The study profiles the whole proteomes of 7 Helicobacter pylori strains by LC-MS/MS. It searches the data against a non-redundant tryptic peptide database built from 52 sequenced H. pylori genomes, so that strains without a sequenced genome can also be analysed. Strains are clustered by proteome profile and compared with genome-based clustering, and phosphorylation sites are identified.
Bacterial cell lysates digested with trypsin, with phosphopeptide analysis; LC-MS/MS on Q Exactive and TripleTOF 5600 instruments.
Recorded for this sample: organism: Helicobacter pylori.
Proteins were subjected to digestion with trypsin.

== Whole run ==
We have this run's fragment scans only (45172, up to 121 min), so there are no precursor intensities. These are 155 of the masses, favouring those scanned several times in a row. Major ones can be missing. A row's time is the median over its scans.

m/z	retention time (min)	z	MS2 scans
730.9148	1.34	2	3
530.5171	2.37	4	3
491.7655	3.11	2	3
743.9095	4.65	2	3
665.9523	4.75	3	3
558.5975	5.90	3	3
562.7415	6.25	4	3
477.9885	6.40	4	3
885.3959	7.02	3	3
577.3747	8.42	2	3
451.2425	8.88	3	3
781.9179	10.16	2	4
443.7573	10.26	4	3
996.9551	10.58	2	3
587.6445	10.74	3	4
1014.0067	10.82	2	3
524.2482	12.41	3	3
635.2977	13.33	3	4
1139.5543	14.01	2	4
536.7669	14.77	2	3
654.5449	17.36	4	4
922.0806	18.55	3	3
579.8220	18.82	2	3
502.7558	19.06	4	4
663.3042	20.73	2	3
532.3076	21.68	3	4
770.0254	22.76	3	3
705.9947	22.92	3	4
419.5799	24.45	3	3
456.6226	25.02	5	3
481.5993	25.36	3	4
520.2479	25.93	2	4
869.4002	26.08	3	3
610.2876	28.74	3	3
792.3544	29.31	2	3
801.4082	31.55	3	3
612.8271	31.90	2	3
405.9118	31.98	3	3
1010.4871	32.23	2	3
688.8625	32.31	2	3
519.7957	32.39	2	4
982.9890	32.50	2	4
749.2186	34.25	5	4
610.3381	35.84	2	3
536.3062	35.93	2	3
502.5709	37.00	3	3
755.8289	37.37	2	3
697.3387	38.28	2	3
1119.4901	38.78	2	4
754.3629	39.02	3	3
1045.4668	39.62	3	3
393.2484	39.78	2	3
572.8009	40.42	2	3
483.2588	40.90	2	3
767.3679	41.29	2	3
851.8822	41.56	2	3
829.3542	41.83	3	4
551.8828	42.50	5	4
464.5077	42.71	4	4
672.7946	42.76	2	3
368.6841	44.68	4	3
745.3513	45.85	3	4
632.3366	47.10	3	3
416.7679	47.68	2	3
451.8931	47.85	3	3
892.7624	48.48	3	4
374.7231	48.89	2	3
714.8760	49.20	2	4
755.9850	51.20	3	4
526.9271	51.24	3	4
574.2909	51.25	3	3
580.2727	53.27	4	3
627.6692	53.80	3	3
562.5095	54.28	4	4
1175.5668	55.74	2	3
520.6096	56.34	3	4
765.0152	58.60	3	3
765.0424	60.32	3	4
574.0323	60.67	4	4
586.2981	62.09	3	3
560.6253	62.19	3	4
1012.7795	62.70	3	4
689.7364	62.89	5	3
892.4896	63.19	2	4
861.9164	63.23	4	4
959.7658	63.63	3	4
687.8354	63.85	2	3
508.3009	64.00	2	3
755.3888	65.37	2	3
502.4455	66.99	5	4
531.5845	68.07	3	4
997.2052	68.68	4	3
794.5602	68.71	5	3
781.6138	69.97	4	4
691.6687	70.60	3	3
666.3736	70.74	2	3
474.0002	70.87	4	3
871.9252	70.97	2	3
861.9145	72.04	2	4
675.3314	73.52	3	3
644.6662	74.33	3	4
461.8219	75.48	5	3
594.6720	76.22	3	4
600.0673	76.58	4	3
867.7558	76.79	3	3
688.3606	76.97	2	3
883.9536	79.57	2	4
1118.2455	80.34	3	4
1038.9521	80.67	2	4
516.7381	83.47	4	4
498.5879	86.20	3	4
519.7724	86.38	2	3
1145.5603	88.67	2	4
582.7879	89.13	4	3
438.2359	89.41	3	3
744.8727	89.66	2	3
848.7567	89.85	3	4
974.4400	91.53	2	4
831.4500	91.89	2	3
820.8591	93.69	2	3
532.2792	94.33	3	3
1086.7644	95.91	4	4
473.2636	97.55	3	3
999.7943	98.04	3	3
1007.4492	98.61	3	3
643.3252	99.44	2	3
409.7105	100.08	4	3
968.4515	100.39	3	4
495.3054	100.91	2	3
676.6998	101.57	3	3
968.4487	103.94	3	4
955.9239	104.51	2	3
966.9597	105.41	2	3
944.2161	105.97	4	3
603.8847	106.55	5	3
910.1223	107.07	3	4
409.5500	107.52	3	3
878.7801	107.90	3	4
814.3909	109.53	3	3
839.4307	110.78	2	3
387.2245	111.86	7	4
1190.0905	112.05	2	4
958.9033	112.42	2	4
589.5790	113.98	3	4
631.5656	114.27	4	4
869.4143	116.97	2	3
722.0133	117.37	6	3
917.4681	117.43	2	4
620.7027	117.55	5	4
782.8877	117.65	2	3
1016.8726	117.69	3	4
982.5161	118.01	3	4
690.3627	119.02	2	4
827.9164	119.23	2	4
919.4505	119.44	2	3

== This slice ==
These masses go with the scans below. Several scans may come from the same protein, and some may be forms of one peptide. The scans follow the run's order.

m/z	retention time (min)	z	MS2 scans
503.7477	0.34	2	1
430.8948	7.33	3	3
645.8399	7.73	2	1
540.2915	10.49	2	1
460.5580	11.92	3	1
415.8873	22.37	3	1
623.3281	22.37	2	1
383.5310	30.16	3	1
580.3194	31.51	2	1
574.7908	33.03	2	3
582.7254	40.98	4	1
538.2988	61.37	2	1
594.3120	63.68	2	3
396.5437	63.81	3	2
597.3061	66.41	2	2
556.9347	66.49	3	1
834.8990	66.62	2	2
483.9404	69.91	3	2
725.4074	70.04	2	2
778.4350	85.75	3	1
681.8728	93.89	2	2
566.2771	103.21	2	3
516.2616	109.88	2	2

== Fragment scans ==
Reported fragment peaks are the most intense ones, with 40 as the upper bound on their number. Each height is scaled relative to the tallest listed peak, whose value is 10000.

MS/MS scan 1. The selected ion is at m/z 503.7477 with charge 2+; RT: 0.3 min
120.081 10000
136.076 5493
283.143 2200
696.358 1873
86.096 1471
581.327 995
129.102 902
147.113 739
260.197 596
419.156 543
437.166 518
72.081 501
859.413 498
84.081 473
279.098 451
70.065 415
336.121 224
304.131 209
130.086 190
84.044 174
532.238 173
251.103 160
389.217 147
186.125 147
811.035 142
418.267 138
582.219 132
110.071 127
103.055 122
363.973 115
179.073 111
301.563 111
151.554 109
What each peak is:
84.081,K-NH3 immonium
86.096,L/I immonium
120.081,F immonium
129.102,y(1)-H2O
130.086,y(1)-NH3
136.076,Y immonium
147.113,y(1)
251.103,int(YD-CO)
260.197,y(2)
279.098,int(YD)
283.143,a(2)
336.121,int(DYG)
418.267,y(4)
437.166,int(DYGT)
581.327,y(5)
696.358,y(6)
859.413,y(7)
Call: FYDYGTIK
Assignment confidence: confident, 99%

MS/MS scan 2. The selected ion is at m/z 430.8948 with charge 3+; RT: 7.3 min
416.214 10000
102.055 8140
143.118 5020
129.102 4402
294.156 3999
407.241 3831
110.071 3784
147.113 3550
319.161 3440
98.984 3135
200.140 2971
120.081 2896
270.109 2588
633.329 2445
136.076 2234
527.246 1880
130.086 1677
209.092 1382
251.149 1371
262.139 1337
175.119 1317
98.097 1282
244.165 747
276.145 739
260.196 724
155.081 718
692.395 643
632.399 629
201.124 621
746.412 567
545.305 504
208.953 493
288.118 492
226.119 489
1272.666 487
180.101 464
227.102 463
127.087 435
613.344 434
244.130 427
What each peak is:
102.055,E immonium
110.071,H immonium
127.087,int(PG-CO)
129.102,a(2)
130.086,y(1)-NH3
147.113,y(1)
155.081,int(PG)
209.092,int(PE-H2O)
227.102,int(PE)
244.130,y(2)-H2O
251.149,int(HL)
262.139,y(2)
270.109,int(PGD)
276.145,b(3)-H2O
294.156,b(3)
319.161,y(3)
407.241,b(4)
416.214,y(4)
527.246,y(5)-H2O
633.329,b(6)
746.412,b(7)
Call: GVHLPELEPGDK
Assignment confidence: confident, 99%

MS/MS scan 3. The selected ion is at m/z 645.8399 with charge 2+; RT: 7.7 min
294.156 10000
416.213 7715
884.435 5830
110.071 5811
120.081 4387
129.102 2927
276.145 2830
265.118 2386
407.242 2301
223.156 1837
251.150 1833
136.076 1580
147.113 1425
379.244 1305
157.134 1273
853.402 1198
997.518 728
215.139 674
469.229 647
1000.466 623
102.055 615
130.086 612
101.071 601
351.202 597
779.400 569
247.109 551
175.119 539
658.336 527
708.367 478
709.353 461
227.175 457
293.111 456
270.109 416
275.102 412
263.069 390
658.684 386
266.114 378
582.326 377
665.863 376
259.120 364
Same neutral mass as scan 2, in a different charge state and at about the same time. Recurring here: scan 2's b(3), b(4), y(1) and y(4).
What each peak is:
102.055,E immonium
110.071,H immonium
129.102,a(2)
130.086,y(1)-NH3
147.113,y(1)
223.156,int(HL-CO)
251.150,int(HL)
270.109,int(PGD)
276.145,b(3)-H2O
294.156,b(3)
379.244,a(4)
407.242,b(4)
416.213,y(4)
469.229,int(PELE)
658.336,y(6)
884.435,y(8)
997.518,y(9)
Call: GVHLPELEPGDK
Assignment confidence: probable, 90%

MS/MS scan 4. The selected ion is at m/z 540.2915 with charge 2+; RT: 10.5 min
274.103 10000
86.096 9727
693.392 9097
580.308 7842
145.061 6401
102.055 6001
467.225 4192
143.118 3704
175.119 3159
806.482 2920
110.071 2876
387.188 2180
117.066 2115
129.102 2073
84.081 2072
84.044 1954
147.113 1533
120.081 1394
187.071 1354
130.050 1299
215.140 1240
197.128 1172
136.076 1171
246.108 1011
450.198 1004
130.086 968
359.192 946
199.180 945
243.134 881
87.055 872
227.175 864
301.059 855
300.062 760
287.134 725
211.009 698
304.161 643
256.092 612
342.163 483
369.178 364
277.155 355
What each peak is:
84.044,E-H2O immonium
86.096,L/I immonium
102.055,E immonium
117.066,a(2)
136.076,Y immonium
145.061,b(2)
175.119,y(1)
187.071,int(GE)
199.180,int(II-CO)
215.140,int(EI-CO)
227.175,int(II)
243.134,int(EI)
246.108,a(3)
256.092,b(3)-H2O
274.103,b(3)
277.155,int(LY)
287.134,y(2)-NH3
304.161,y(2)
359.192,a(4)
369.178,b(4)-H2O
387.188,b(4)
450.198,y(3)-NH3
467.225,y(3)
580.308,y(4)
693.392,y(5)
806.482,y(6)
Call: SGEIILYER
Assignment confidence: confident, 99%

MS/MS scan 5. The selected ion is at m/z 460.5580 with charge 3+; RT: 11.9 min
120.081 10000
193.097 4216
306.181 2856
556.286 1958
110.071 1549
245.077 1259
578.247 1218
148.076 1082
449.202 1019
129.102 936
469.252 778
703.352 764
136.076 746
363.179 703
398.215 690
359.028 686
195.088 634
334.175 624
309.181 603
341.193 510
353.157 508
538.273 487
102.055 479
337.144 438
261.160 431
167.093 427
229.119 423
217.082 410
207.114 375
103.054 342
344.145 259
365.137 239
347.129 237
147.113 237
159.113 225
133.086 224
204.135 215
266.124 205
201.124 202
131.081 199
What each peak is:
102.055,E immonium
110.071,H immonium
120.081,F immonium
129.102,y(1)-H2O
136.076,Y immonium
147.113,y(1)
167.093,int(GH-CO)
193.097,a(1)
195.088,int(GH)
201.124,int(ID-CO)
204.135,y(2)
217.082,int(DE-CO)
229.119,int(ID)
245.077,int(DE)
266.124,int(AGH)
306.181,a(2)
334.175,b(2)
341.193,y(3)
344.145,int(DEV)
353.157,int(SAGH)
398.215,y(4)
449.202,b(3)
469.252,y(5)
538.273,y(6)-H2O
556.286,y(6)
578.247,b(4)
703.352,y(7)
Call: [Carbamidomethyl]-YIDEVFSAGHGK
Assignment confidence: likely, 75%

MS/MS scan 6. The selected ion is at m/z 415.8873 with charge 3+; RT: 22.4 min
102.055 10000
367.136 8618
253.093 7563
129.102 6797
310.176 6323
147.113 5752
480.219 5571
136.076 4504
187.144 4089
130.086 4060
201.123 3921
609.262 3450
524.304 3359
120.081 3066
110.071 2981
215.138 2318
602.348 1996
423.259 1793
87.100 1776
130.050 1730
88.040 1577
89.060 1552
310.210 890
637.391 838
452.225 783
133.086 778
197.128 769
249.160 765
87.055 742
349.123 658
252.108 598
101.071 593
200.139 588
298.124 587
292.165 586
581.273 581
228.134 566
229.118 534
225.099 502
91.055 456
What each peak is:
87.055,N immonium
88.040,a(1)
102.055,E immonium
110.071,H immonium
129.102,y(1)-H2O
130.086,y(1)-NH3
136.076,Y immonium
147.113,y(1)
187.144,int(IT-CO)
197.128,int(IT-H2O)
200.139,int(NI-CO)
215.138,int(IT)
225.099,a(2)
228.134,int(NI)
252.108,int(HN)
253.093,b(2)
292.165,y(2)-H2O
310.176,y(2)
349.123,b(3)-H2O
367.136,b(3)
423.259,y(3)
452.225,a(4)
480.219,b(4)
524.304,y(4)
609.262,b(5)
637.391,y(5)
Call: DHNIEITLYK
Assignment confidence: confident, 99%

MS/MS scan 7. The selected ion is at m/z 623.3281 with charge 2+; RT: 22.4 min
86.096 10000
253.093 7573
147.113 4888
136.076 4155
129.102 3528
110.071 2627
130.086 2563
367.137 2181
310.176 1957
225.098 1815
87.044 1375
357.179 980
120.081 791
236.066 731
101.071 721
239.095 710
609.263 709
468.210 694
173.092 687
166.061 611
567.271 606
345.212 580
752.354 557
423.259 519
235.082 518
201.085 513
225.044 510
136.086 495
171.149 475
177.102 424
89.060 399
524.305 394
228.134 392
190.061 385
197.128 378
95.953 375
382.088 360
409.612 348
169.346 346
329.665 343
The same neutral mass as scan 6, at another charge and at about the same time. Recurring here: scan 6's b(2), b(3), b(5), y(1), y(2), y(3) and y(4).
What each peak is:
86.096,L/I immonium
110.071,H immonium
129.102,y(1)-H2O
130.086,y(1)-NH3
136.076,Y immonium
147.113,y(1)
225.098,a(2)
228.134,int(NI)
235.082,b(2)-H2O
253.093,b(2)
310.176,y(2)
357.179,int(NIE)
367.137,b(3)
423.259,y(3)
524.305,y(4)
609.263,b(5)
Call: DHNIEITLYK
Assignment confidence: confident, 99%

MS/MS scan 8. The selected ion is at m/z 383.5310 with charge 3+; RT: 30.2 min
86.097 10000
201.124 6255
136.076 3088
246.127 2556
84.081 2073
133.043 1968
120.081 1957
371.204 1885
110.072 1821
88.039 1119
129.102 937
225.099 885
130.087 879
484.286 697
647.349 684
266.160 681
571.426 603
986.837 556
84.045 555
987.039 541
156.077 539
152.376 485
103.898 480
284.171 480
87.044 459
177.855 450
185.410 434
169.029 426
What each peak is:
84.081,K-NH3 immonium
86.097,L/I immonium
88.039,a(1)
110.072,H immonium
129.102,y(1)-H2O
130.087,y(1)-NH3
133.043,C(cam) immonium
136.076,Y immonium
201.124,a(2)
225.099,int(SH)
266.160,y(2)-H2O
284.171,y(2)
371.204,y(3)
484.286,y(4)
647.349,y(5)
Call: DLC[Carbamidomethyl]LYLSHK
Assignment confidence: confident, 99%

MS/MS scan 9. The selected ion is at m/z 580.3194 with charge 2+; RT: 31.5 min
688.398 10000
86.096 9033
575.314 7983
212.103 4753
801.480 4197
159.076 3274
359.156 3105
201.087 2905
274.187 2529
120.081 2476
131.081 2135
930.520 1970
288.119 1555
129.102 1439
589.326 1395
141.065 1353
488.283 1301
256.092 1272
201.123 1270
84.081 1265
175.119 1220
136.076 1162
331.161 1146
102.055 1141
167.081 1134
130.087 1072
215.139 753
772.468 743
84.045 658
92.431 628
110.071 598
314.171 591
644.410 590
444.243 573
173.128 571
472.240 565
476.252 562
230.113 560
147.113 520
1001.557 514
What each peak is:
84.045,E-H2O immonium
86.096,L/I immonium
102.055,E immonium
131.081,a(2)
141.065,b(2)-H2O
159.076,b(2)
173.128,int(LS-CO)
201.087,int(AE)
201.123,int(LS)
212.103,b(3)-H2O
230.113,b(3)
274.187,y(2)
288.119,int(SAE)
314.171,int(AEI)
331.161,a(4)
359.156,b(4)
444.243,a(5)
472.240,b(5)
488.283,y(4)
575.314,y(5)
688.398,y(6)
801.480,y(7)
930.520,y(8)
1001.557,y(9)
Call: ASAEILSVDRV
Assignment confidence: confident, 99%

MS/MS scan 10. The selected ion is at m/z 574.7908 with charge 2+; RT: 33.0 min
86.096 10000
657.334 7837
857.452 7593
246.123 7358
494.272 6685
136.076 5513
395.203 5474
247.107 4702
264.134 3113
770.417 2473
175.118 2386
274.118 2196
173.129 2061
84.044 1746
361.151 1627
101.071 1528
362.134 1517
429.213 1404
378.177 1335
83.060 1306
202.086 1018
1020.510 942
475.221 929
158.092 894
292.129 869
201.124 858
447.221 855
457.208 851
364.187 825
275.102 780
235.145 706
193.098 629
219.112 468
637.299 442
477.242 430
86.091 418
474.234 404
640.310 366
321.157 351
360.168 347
What each peak is:
84.044,Q-NH3 immonium
86.096,L/I immonium
101.071,a(1)
136.076,Y immonium
158.092,y(1)-NH3
173.129,int(SL-CO)
175.118,y(1)
201.124,int(SL)
264.134,a(2)
274.118,b(2)-H2O
275.102,b(2)-NH3
292.129,b(2)
321.157,y(2)-NH3
361.151,b(3)-H2O
362.134,b(3)-NH3
364.187,int(YSL)
378.177,y(3)-NH3
395.203,y(3)
474.234,b(4)-H2O
475.221,b(4)-NH3
477.242,y(4)-NH3
494.272,y(4)
637.299,b(5)-H2O
640.310,y(5)-NH3
657.334,y(5)
770.417,y(6)
857.452,y(7)
1020.510,y(8)
Call: QYSLYVGYR
Assignment confidence: confident, 99%

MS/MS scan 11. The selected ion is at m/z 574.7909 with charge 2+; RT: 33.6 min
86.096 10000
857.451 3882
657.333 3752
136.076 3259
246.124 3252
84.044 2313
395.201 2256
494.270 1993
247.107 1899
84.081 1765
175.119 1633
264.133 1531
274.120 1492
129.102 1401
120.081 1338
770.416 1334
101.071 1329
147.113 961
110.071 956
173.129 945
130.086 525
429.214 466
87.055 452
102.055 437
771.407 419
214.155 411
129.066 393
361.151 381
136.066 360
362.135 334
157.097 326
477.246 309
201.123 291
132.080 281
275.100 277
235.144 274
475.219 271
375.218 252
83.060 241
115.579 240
The same precursor as scan 10. The peaks in common include scan 10's y(1), y(3), y(4), y(5), y(6) and y(7).
What each peak is:
84.044,Q-NH3 immonium
86.096,L/I immonium
101.071,a(1)
129.102,int(VG-CO)
136.076,Y immonium
157.097,int(VG)
173.129,int(SL-CO)
175.119,y(1)
201.123,int(SL)
264.133,a(2)
274.120,b(2)-H2O
275.100,b(2)-NH3
361.151,b(3)-H2O
362.135,b(3)-NH3
395.201,y(3)
475.219,b(4)-NH3
477.246,y(4)-NH3
494.270,y(4)
657.333,y(5)
770.416,y(6)
857.451,y(7)
Call: QYSLYVGYR
Assignment confidence: confident, 99%

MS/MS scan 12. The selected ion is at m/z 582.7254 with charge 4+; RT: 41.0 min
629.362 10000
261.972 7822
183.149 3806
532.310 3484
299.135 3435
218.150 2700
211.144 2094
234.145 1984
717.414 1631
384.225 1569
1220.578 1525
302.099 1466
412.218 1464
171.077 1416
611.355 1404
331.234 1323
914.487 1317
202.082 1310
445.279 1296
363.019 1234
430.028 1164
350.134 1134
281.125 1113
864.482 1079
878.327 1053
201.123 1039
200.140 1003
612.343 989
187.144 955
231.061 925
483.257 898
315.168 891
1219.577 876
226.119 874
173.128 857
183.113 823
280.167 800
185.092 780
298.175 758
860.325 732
What each peak is: no assignments
Call: no peptide assigned

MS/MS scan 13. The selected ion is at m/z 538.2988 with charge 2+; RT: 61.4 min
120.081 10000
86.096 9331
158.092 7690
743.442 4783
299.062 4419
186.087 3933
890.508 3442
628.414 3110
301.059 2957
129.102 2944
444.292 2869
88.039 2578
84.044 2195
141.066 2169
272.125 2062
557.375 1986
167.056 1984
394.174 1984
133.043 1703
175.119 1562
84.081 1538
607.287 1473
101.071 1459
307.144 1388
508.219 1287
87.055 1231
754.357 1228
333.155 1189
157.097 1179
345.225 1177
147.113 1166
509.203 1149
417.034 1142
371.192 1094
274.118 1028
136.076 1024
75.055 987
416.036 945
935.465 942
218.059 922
What each peak is:
86.096,L/I immonium
87.055,a(1)
88.039,D immonium
120.081,F immonium
158.092,a(2)
175.119,y(1)
186.087,b(2)
333.155,b(3)
345.225,y(3)
444.292,y(4)
557.375,y(5)
628.414,y(6)
743.442,y(7)
890.508,y(8)
Call: NAFDAIVVAR
Assignment confidence: confident, 99%

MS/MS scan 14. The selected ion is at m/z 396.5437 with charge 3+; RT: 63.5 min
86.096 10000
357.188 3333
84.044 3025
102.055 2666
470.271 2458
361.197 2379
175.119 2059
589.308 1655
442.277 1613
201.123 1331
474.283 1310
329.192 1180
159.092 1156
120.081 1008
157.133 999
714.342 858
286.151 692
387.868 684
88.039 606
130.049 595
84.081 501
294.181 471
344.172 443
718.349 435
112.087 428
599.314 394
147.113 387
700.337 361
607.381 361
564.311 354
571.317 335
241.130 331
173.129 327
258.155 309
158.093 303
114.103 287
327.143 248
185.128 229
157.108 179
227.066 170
What each peak is:
84.044,E-H2O immonium
86.096,L/I immonium
88.039,D immonium
102.055,E immonium
112.087,R-NH3 immonium
157.108,y(1)-H2O
157.133,int(AL-CO)
158.093,y(1)-NH3
159.092,W immonium
175.119,y(1)
185.128,int(AL)
258.155,a(2)
286.151,b(2)
329.192,a(3)
344.172,y(2)-NH3
357.188,b(3)
361.197,y(2)
442.277,a(4)
470.271,b(4)
474.283,y(3)
571.317,a(5)
589.308,y(4)
599.314,b(5)
700.337,y(5)-H2O
714.342,b(6)
718.349,y(5)
Call: REALEDLWR
Assignment confidence: confident, 99%

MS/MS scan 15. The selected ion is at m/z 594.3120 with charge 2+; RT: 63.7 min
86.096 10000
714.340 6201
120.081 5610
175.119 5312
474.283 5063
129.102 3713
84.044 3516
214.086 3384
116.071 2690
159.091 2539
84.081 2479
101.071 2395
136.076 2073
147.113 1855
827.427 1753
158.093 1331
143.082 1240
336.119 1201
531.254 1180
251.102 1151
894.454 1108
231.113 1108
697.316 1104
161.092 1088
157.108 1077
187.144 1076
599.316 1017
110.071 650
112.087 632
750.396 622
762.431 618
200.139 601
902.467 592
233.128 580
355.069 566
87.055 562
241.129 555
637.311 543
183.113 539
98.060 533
The same neutral mass as scan 14, in a different charge state and at about the same time. Recurring here: scan 14's b(5), b(6), y(1) and y(3).
What each peak is:
84.044,E-H2O immonium
86.096,L/I immonium
112.087,R-NH3 immonium
157.108,y(1)-H2O
158.093,y(1)-NH3
159.091,W immonium
175.119,y(1)
474.283,y(3)
599.316,b(5)
697.316,b(6)-NH3
714.340,b(6)
827.427,b(7)
902.467,y(7)
Call: REALEDLWR
Assignment confidence: confident, 99%

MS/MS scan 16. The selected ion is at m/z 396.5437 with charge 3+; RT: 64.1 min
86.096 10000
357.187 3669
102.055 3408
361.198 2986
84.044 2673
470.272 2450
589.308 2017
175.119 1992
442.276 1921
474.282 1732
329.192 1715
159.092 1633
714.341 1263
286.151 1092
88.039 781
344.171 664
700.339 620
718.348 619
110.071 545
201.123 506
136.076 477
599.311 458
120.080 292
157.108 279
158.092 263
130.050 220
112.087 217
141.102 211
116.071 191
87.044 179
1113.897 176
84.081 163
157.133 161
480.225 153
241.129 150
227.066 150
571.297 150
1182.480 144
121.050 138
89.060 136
Same precursor as scan 14. Shared peaks include scan 14's b(4), b(5), b(6), y(1), y(2), y(3), y(4) and y(5).
What each peak is:
84.044,E-H2O immonium
86.096,L/I immonium
88.039,D immonium
102.055,E immonium
112.087,R-NH3 immonium
157.108,y(1)-H2O
158.092,y(1)-NH3
159.092,W immonium
175.119,y(1)
286.151,b(2)
329.192,a(3)
344.171,y(2)-NH3
357.187,b(3)
361.198,y(2)
442.276,a(4)
470.272,b(4)
474.282,y(3)
571.297,y(4)-H2O
589.308,y(4)
599.311,b(5)
700.339,y(5)-H2O
714.341,b(6)
718.348,y(5)
Call: REALEDLWR
Assignment confidence: confident, 99%

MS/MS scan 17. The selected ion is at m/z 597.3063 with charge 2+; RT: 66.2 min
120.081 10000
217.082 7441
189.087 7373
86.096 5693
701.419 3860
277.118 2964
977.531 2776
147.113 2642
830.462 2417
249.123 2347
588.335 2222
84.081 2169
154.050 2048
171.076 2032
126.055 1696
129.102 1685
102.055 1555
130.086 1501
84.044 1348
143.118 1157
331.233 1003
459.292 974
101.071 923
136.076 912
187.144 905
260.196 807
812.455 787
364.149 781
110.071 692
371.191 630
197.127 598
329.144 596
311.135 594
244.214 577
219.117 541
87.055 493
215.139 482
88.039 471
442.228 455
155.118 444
What each peak is:
84.044,E-H2O immonium
84.081,K-NH3 immonium
86.096,L/I immonium
101.071,Q immonium
102.055,E immonium
120.081,F immonium
129.102,y(1)-H2O
130.086,y(1)-NH3
147.113,y(1)
189.087,a(2)
217.082,b(2)
249.123,int(EF-CO)
260.196,y(2)
277.118,int(EF)
311.135,int(EQA-H2O)
329.144,int(EQA)
331.233,y(3)
364.149,b(3)
371.191,int(IEQ)
442.228,int(IEQA)
459.292,y(4)
588.335,y(5)
701.419,y(6)
812.455,y(7)-H2O
830.462,y(7)
977.531,y(8)
Call: SEFEIEQALK
Assignment confidence: confident, 99%

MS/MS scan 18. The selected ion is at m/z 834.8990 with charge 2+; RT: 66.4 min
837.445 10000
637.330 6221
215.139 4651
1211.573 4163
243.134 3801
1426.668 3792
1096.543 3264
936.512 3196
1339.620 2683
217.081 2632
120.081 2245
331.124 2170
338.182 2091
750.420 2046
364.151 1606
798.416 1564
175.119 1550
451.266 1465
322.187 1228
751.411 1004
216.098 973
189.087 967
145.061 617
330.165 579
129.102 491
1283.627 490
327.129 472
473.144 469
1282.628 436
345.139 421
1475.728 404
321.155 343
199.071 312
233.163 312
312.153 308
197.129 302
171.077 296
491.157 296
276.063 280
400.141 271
What each peak is:
145.061,int(SG)
175.119,y(1)
189.087,int(ES-CO)
199.071,int(ES-H2O)
215.139,a(2)
216.098,int(SGA)
217.081,int(ES)
243.134,b(2)
276.063,int(DC[Carbamidomethyl])
312.153,b(3)-H2O
321.155,y(2)-NH3
330.165,b(3)
331.124,int(SGAD)
338.182,y(2)
345.139,int(ESGA)
451.266,y(3)
637.330,y(5)
750.420,y(6)
837.445,y(7)
936.512,y(8)
1096.543,y(9)
1211.573,y(10)
1339.620,y(12)
1426.668,y(13)
Call: LESGADC[Carbamidomethyl]VSIGEIYR
Assignment confidence: confident, 99%

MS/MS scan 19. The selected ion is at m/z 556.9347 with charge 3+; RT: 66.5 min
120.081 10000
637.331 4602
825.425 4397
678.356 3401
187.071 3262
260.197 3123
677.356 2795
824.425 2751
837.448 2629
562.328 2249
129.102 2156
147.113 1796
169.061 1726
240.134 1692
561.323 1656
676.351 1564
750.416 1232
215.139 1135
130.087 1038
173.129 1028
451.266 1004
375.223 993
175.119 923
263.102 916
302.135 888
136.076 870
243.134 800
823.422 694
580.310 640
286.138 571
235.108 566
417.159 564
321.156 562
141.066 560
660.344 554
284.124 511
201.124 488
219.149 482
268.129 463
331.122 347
Same neutral mass as scan 18, in a different charge state and at about the same time. Shared peaks include scan 18's b(2), y(1), y(3), y(5), y(6) and y(7).
What each peak is:
136.076,Y immonium
175.119,y(1)
215.139,a(2)
243.134,b(2)
321.156,y(2)-NH3
451.266,y(3)
580.310,y(4)
637.331,y(5)
750.416,y(6)
837.448,y(7)
Call: LESGADC[Carbamidomethyl]VSIGEIYR
Assignment confidence: confident, 99%

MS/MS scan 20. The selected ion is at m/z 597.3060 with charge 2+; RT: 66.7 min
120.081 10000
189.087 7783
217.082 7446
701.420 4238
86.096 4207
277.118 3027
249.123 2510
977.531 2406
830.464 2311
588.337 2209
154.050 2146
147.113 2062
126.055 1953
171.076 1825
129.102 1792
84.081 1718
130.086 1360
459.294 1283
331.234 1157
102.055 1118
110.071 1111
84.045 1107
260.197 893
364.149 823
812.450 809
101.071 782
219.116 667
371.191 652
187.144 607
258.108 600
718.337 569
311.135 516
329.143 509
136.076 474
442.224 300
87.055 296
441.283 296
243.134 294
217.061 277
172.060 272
Same precursor as scan 17. Recurring here: scan 17's y(1), y(2), y(3), y(4), y(5), y(6), y(7) and y(8).
What each peak is:
84.045,E-H2O immonium
84.081,K-NH3 immonium
86.096,L/I immonium
101.071,Q immonium
102.055,E immonium
120.081,F immonium
129.102,y(1)-H2O
130.086,y(1)-NH3
147.113,y(1)
189.087,a(2)
217.082,b(2)
243.134,int(EI)
249.123,int(EF-CO)
258.108,int(EQ)
260.197,y(2)
277.118,int(EF)
311.135,int(EQA-H2O)
329.143,int(EQA)
331.234,y(3)
364.149,b(3)
371.191,int(IEQ)
441.283,y(4)-H2O
459.294,y(4)
588.337,y(5)
701.420,y(6)
812.450,y(7)-H2O
830.464,y(7)
977.531,y(8)
Call: SEFEIEQALK
Assignment confidence: confident, 99%

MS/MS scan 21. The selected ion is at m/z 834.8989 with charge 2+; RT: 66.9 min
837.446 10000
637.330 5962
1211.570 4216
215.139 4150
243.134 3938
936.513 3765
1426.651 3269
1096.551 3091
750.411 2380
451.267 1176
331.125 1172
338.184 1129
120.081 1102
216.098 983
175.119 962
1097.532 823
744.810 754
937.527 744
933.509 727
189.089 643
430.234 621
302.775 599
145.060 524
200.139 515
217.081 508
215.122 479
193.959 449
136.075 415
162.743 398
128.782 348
The same precursor as scan 18. Recurring here: that scan's y(3), y(5), y(6), y(7), y(8), y(9), y(10) and y(13).
What each peak is:
136.075,Y immonium
145.060,int(SG)
175.119,y(1)
189.089,int(ES-CO)
215.139,a(2)
216.098,int(SGA)
217.081,int(ES)
243.134,b(2)
331.125,int(SGAD)
338.184,y(2)
451.267,y(3)
637.330,y(5)
750.411,y(6)
837.446,y(7)
936.513,y(8)
1096.551,y(9)
1211.570,y(10)
1426.651,y(13)
Call: LESGADC[Carbamidomethyl]VSIGEIYR
Assignment confidence: confident, 99%

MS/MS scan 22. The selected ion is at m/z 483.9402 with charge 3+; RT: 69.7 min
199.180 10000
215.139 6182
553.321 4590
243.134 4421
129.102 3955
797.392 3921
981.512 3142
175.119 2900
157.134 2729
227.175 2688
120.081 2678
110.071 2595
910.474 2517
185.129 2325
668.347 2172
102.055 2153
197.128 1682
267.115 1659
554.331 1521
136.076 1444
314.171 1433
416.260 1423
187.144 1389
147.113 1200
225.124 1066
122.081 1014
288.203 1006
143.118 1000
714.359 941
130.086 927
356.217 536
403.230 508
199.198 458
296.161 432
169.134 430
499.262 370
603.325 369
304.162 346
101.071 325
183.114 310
What each peak is:
101.071,Q immonium
102.055,E immonium
110.071,H immonium
157.134,int(LA-CO)
175.119,y(1)
185.129,int(LA)
199.180,a(2)
215.139,int(LE-CO)
225.124,int(LE-H2O)
227.175,b(2)
243.134,int(LE)
288.203,y(2)
296.161,int(ELA-H2O)
314.171,int(ELA)
356.217,b(3)
416.260,y(3)
553.321,y(4)
668.347,y(5)
797.392,y(6)
910.474,y(7)
981.512,y(8)
Call: LLELALEDHQIR
Assignment confidence: confident, 99%

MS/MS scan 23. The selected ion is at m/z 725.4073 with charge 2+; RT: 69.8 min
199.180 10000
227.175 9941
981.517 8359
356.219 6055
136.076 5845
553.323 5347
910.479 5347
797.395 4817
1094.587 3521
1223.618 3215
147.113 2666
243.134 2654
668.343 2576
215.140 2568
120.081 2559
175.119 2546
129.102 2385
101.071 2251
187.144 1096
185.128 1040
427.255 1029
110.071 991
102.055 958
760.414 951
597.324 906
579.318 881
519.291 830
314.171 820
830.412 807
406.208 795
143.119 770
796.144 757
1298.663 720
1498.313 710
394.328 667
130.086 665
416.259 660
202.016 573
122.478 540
Same neutral mass as scan 22, at another charge and at about the same time. The peaks in common include scan 22's b(3), y(1), y(3), y(4), y(5), y(6), y(7) and y(8).
What each peak is:
101.071,Q immonium
102.055,E immonium
110.071,H immonium
175.119,y(1)
185.128,int(LA)
199.180,a(2)
215.140,int(LE-CO)
227.175,b(2)
243.134,int(LE)
314.171,int(ELA)
356.219,b(3)
416.259,y(3)
427.255,int(LELA)
553.323,y(4)
668.343,y(5)
797.395,y(6)
910.479,y(7)
981.517,y(8)
1094.587,y(9)
1223.618,y(10)
Call: LLELALEDHQIR
Assignment confidence: confident, 99%

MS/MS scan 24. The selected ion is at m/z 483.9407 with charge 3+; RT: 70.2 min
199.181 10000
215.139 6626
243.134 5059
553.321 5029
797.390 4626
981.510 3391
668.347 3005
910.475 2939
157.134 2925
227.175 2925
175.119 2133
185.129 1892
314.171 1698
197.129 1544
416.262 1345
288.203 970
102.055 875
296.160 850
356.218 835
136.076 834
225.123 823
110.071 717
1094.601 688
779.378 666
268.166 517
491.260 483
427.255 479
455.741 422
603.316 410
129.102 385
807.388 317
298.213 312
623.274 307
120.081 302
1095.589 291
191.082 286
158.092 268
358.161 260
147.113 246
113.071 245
Same neutral mass as scan 23, in a different charge state and at about the same time. Shared peaks include scan 23's y(1), y(3), y(4), y(5), y(6), y(7), y(8) and y(9).
What each peak is:
102.055,E immonium
110.071,H immonium
157.134,int(LA-CO)
158.092,y(1)-NH3
175.119,y(1)
185.129,int(LA)
199.181,a(2)
215.139,int(LE-CO)
225.123,int(LE-H2O)
227.175,b(2)
243.134,int(LE)
288.203,y(2)
296.160,int(ELA-H2O)
298.213,int(LAL)
314.171,int(ELA)
356.218,b(3)
358.161,int(LED)
416.262,y(3)
427.255,int(LELA)
455.741,y(7)++
491.260,y(8)++
553.321,y(4)
603.316,y(10)-H2O++
668.347,y(5)
779.378,y(6)-H2O
797.390,y(6)
910.475,y(7)
981.510,y(8)
1094.601,y(9)
Call: LLELALEDHQIR
Assignment confidence: confident, 99%

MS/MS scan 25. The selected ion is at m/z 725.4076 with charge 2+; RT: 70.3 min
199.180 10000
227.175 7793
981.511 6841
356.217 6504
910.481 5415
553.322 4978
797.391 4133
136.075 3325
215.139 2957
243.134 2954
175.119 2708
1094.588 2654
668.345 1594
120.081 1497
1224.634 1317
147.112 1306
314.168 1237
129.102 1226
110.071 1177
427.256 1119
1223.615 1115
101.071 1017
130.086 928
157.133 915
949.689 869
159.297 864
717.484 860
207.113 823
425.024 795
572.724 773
The same neutral mass as scan 24, in a different charge state and at about the same time. Shared peaks include that scan's b(3), y(1), y(4), y(5), y(6), y(7), y(8) and y(9).
What each peak is:
101.071,Q immonium
110.071,H immonium
175.119,y(1)
199.180,a(2)
215.139,int(LE-CO)
227.175,b(2)
243.134,int(LE)
314.168,int(ELA)
356.217,b(3)
427.256,int(LELA)
553.322,y(4)
668.345,y(5)
797.391,y(6)
910.481,y(7)
981.511,y(8)
1094.588,y(9)
Call: LLELALEDHQIR
Assignment confidence: confident, 99%

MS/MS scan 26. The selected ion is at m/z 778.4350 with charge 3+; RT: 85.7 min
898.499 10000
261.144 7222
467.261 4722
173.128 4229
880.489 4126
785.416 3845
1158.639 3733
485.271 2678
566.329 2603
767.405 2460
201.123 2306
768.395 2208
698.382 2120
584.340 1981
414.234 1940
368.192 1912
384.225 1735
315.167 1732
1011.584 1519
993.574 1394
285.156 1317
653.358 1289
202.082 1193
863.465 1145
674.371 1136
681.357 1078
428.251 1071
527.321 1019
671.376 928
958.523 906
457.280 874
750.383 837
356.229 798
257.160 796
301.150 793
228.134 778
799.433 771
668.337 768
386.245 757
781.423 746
What each peak is: no assignments
Call: unassigned

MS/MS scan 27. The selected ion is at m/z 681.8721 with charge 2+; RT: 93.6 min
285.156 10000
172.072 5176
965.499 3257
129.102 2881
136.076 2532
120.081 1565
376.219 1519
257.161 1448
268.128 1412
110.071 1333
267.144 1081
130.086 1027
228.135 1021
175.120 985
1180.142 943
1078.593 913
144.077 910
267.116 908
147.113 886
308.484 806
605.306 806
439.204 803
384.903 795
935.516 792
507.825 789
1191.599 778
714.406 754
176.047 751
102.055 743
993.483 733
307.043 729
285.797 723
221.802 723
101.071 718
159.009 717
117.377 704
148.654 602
What each peak is:
101.071,Q immonium
120.081,F immonium
129.102,y(1)-H2O
130.086,y(1)-NH3
144.077,a(2)
147.113,y(1)
172.072,b(2)
228.135,int(NL)
257.161,a(3)
267.144,b(3)-H2O
268.128,b(3)-NH3
285.156,b(3)
376.219,y(3)
965.499,y(8)
1078.593,y(9)
Call: NGLISFQNLTQK
Assignment confidence: probable, 90%

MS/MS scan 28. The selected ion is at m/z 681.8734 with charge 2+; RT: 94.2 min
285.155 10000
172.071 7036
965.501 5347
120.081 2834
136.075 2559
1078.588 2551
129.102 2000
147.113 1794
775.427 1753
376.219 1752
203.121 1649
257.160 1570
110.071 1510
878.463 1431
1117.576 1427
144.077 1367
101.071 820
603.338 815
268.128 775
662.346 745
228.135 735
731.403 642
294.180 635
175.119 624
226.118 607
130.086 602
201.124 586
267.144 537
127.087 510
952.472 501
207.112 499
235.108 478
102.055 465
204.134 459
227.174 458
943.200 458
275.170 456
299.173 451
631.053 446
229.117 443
The same precursor as scan 27. The peaks in common include that scan's b(2), b(3), y(1), y(3), y(8) and y(9).
What each peak is:
101.071,Q immonium
120.081,F immonium
129.102,y(1)-H2O
130.086,y(1)-NH3
144.077,a(2)
147.113,y(1)
172.071,b(2)
201.124,int(IS)
207.112,int(SF-CO)
227.174,int(LI)
228.135,int(NL)
235.108,int(SF)
257.160,a(3)
267.144,b(3)-H2O
268.128,b(3)-NH3
275.170,y(2)
285.155,b(3)
376.219,y(3)
603.338,y(5)
731.403,y(6)
878.463,y(7)
965.501,y(8)
1078.588,y(9)
Call: NGLISFQNLTQK
Assignment confidence: confident, 99%

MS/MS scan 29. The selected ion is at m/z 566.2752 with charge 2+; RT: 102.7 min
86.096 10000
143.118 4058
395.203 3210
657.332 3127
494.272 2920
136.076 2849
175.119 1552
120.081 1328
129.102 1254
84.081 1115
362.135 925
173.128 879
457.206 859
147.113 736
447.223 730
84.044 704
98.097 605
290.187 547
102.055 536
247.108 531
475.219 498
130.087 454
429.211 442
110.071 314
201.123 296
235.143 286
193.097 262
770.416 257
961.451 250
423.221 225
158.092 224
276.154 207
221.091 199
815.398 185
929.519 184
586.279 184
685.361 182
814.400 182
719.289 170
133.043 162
Relative to scan 10, this peptide measures about 17.03 Da lighter. The peaks in common include scan 10's y(1), y(3), y(4), y(5) and y(6).
What each peak is:
84.044,a(1)
86.096,L/I immonium
136.076,Y immonium
158.092,y(1)-NH3
173.128,int(SL-CO)
175.119,y(1)
193.097,int(GY-CO)
201.123,int(SL)
221.091,int(GY)
247.108,a(2)
362.135,b(3)
395.203,y(3)
447.223,a(4)
457.206,b(4)-H2O
475.219,b(4)
494.272,y(4)
657.332,y(5)
770.416,y(6)
Call: [Gln->pyro-Glu]-QYSLYVGYR
Assignment confidence: confident, 98%

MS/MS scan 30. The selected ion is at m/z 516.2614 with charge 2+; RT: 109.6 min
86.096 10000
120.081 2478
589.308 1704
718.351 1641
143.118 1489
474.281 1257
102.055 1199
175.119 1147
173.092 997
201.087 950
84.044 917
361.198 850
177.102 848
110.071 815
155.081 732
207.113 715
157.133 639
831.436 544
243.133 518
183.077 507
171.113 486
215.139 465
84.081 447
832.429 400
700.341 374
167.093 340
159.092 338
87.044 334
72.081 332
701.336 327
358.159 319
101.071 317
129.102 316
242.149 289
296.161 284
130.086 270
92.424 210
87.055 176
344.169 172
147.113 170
Relative to scan 14, the neutral mass is about 156.10 Da lighter. The peaks in common include scan 14's y(1), y(2), y(3), y(4) and y(5). Moved by the same mass: that scan's b(3) to 201.087 (b(2) here).
What each peak is:
84.044,E-H2O immonium
86.096,L/I immonium
102.055,a(1)
159.092,W immonium
173.092,a(2)
175.119,y(1)
183.077,b(2)-H2O
201.087,b(2)
215.139,int(LE-CO)
243.133,int(LE)
296.161,b(3)-H2O
344.169,y(2)-NH3
358.159,int(LED)
361.198,y(2)
474.281,y(3)
589.308,y(4)
700.341,y(5)-H2O
718.351,y(5)
831.436,y(6)
Call: EALEDLWR
Assignment confidence: confident, 99%

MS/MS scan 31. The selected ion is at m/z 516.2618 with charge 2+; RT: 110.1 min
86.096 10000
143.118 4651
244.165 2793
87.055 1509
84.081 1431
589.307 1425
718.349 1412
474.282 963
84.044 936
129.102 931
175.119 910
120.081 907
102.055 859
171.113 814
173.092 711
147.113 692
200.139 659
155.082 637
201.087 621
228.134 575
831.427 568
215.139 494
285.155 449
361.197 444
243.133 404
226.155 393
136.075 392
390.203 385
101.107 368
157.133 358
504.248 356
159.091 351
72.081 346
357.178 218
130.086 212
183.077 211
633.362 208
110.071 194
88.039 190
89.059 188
Same precursor as scan 30. Shared peaks include that scan's b(2), y(1), y(2), y(3), y(4), y(5) and y(6).
What each peak is:
84.044,E-H2O immonium
86.096,L/I immonium
88.039,D immonium
102.055,a(1)
159.091,W immonium
173.092,a(2)
175.119,y(1)
183.077,b(2)-H2O
201.087,b(2)
215.139,int(LE-CO)
243.133,int(LE)
361.197,y(2)
474.282,y(3)
589.307,y(4)
718.349,y(5)
831.427,y(6)
Call: EALEDLWR
Assignment confidence: confident, 99%

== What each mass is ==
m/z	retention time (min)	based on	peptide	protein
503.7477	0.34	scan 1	FYDYGTIK	Lipoprotein (A0AAE7TS54)
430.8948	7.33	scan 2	GVHLPELEPGDK	a variant or close relative of lysA
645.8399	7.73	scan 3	GVHLPELEPGDK	a variant or close relative of lysA
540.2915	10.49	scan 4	SGEIILYER	Lipoprotein (A0AAE7TS54)
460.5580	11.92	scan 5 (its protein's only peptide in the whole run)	[Carbamidomethyl]-YIDEVFSAGHGK (uncertain)	NAD(P)H-dependent oxidoreductase (A0A5M8VN75), if the peptide is right (rests on one peptide)
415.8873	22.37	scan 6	DHNIEITLYK	Lipoprotein (A0AAE7TS54)
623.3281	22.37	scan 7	DHNIEITLYK	Lipoprotein (A0AAE7TS54)
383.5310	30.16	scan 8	DLC[Carbamidomethyl]LYLSHK	priA
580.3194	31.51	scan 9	ASAEILSVDRV	xseA
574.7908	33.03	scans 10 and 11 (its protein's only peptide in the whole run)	QYSLYVGYR	Outer membrane protein (A0ABD4B4A8) (rests on one peptide)
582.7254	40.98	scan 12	not assigned	-
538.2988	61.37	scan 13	NAFDAIVVAR	xseA
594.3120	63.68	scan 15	REALEDLWR	lysA
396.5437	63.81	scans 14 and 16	REALEDLWR	lysA
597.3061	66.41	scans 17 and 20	SEFEIEQALK	lysA
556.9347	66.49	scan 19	LESGADC[Carbamidomethyl]VSIGEIYR	lysA
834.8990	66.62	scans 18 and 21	LESGADC[Carbamidomethyl]VSIGEIYR	lysA
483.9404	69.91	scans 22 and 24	LLELALEDHQIR	lysA
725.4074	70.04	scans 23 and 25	LLELALEDHQIR	lysA
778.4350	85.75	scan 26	not assigned	-
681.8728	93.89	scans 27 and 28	NGLISFQNLTQK	Lipoprotein (A0AAE7TS54)
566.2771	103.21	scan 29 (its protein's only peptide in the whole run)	[Gln->pyro-Glu]-QYSLYVGYR	Outer membrane protein (A0ABD4B4A8) (rests on one peptide)
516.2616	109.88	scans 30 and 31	EALEDLWR	lysA

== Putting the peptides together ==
- Scans 1, 4, 6, 7, 27 and 28: 4 peptides of Lipoprotein (HG562_02740, A0AAE7TS54). These scans cover residues 67-74, 78-87, 158-166 and 168-179 of its 205 residues.
- Scans 2, 3, 14, 15, 16, 17, 18, 19, 20, 21, 22, 23, 24, 25, 30 and 31: 6 peptides of Diaminopimelate decarboxylase (lysA, A0AAE7P636) or of its close relatives.
- Scans 9 and 13: 2 peptides of Exodeoxyribonuclease 7 large subunit (xseA, O25039). These scans cover residues 195-204 and 410-420 of its 420 residues.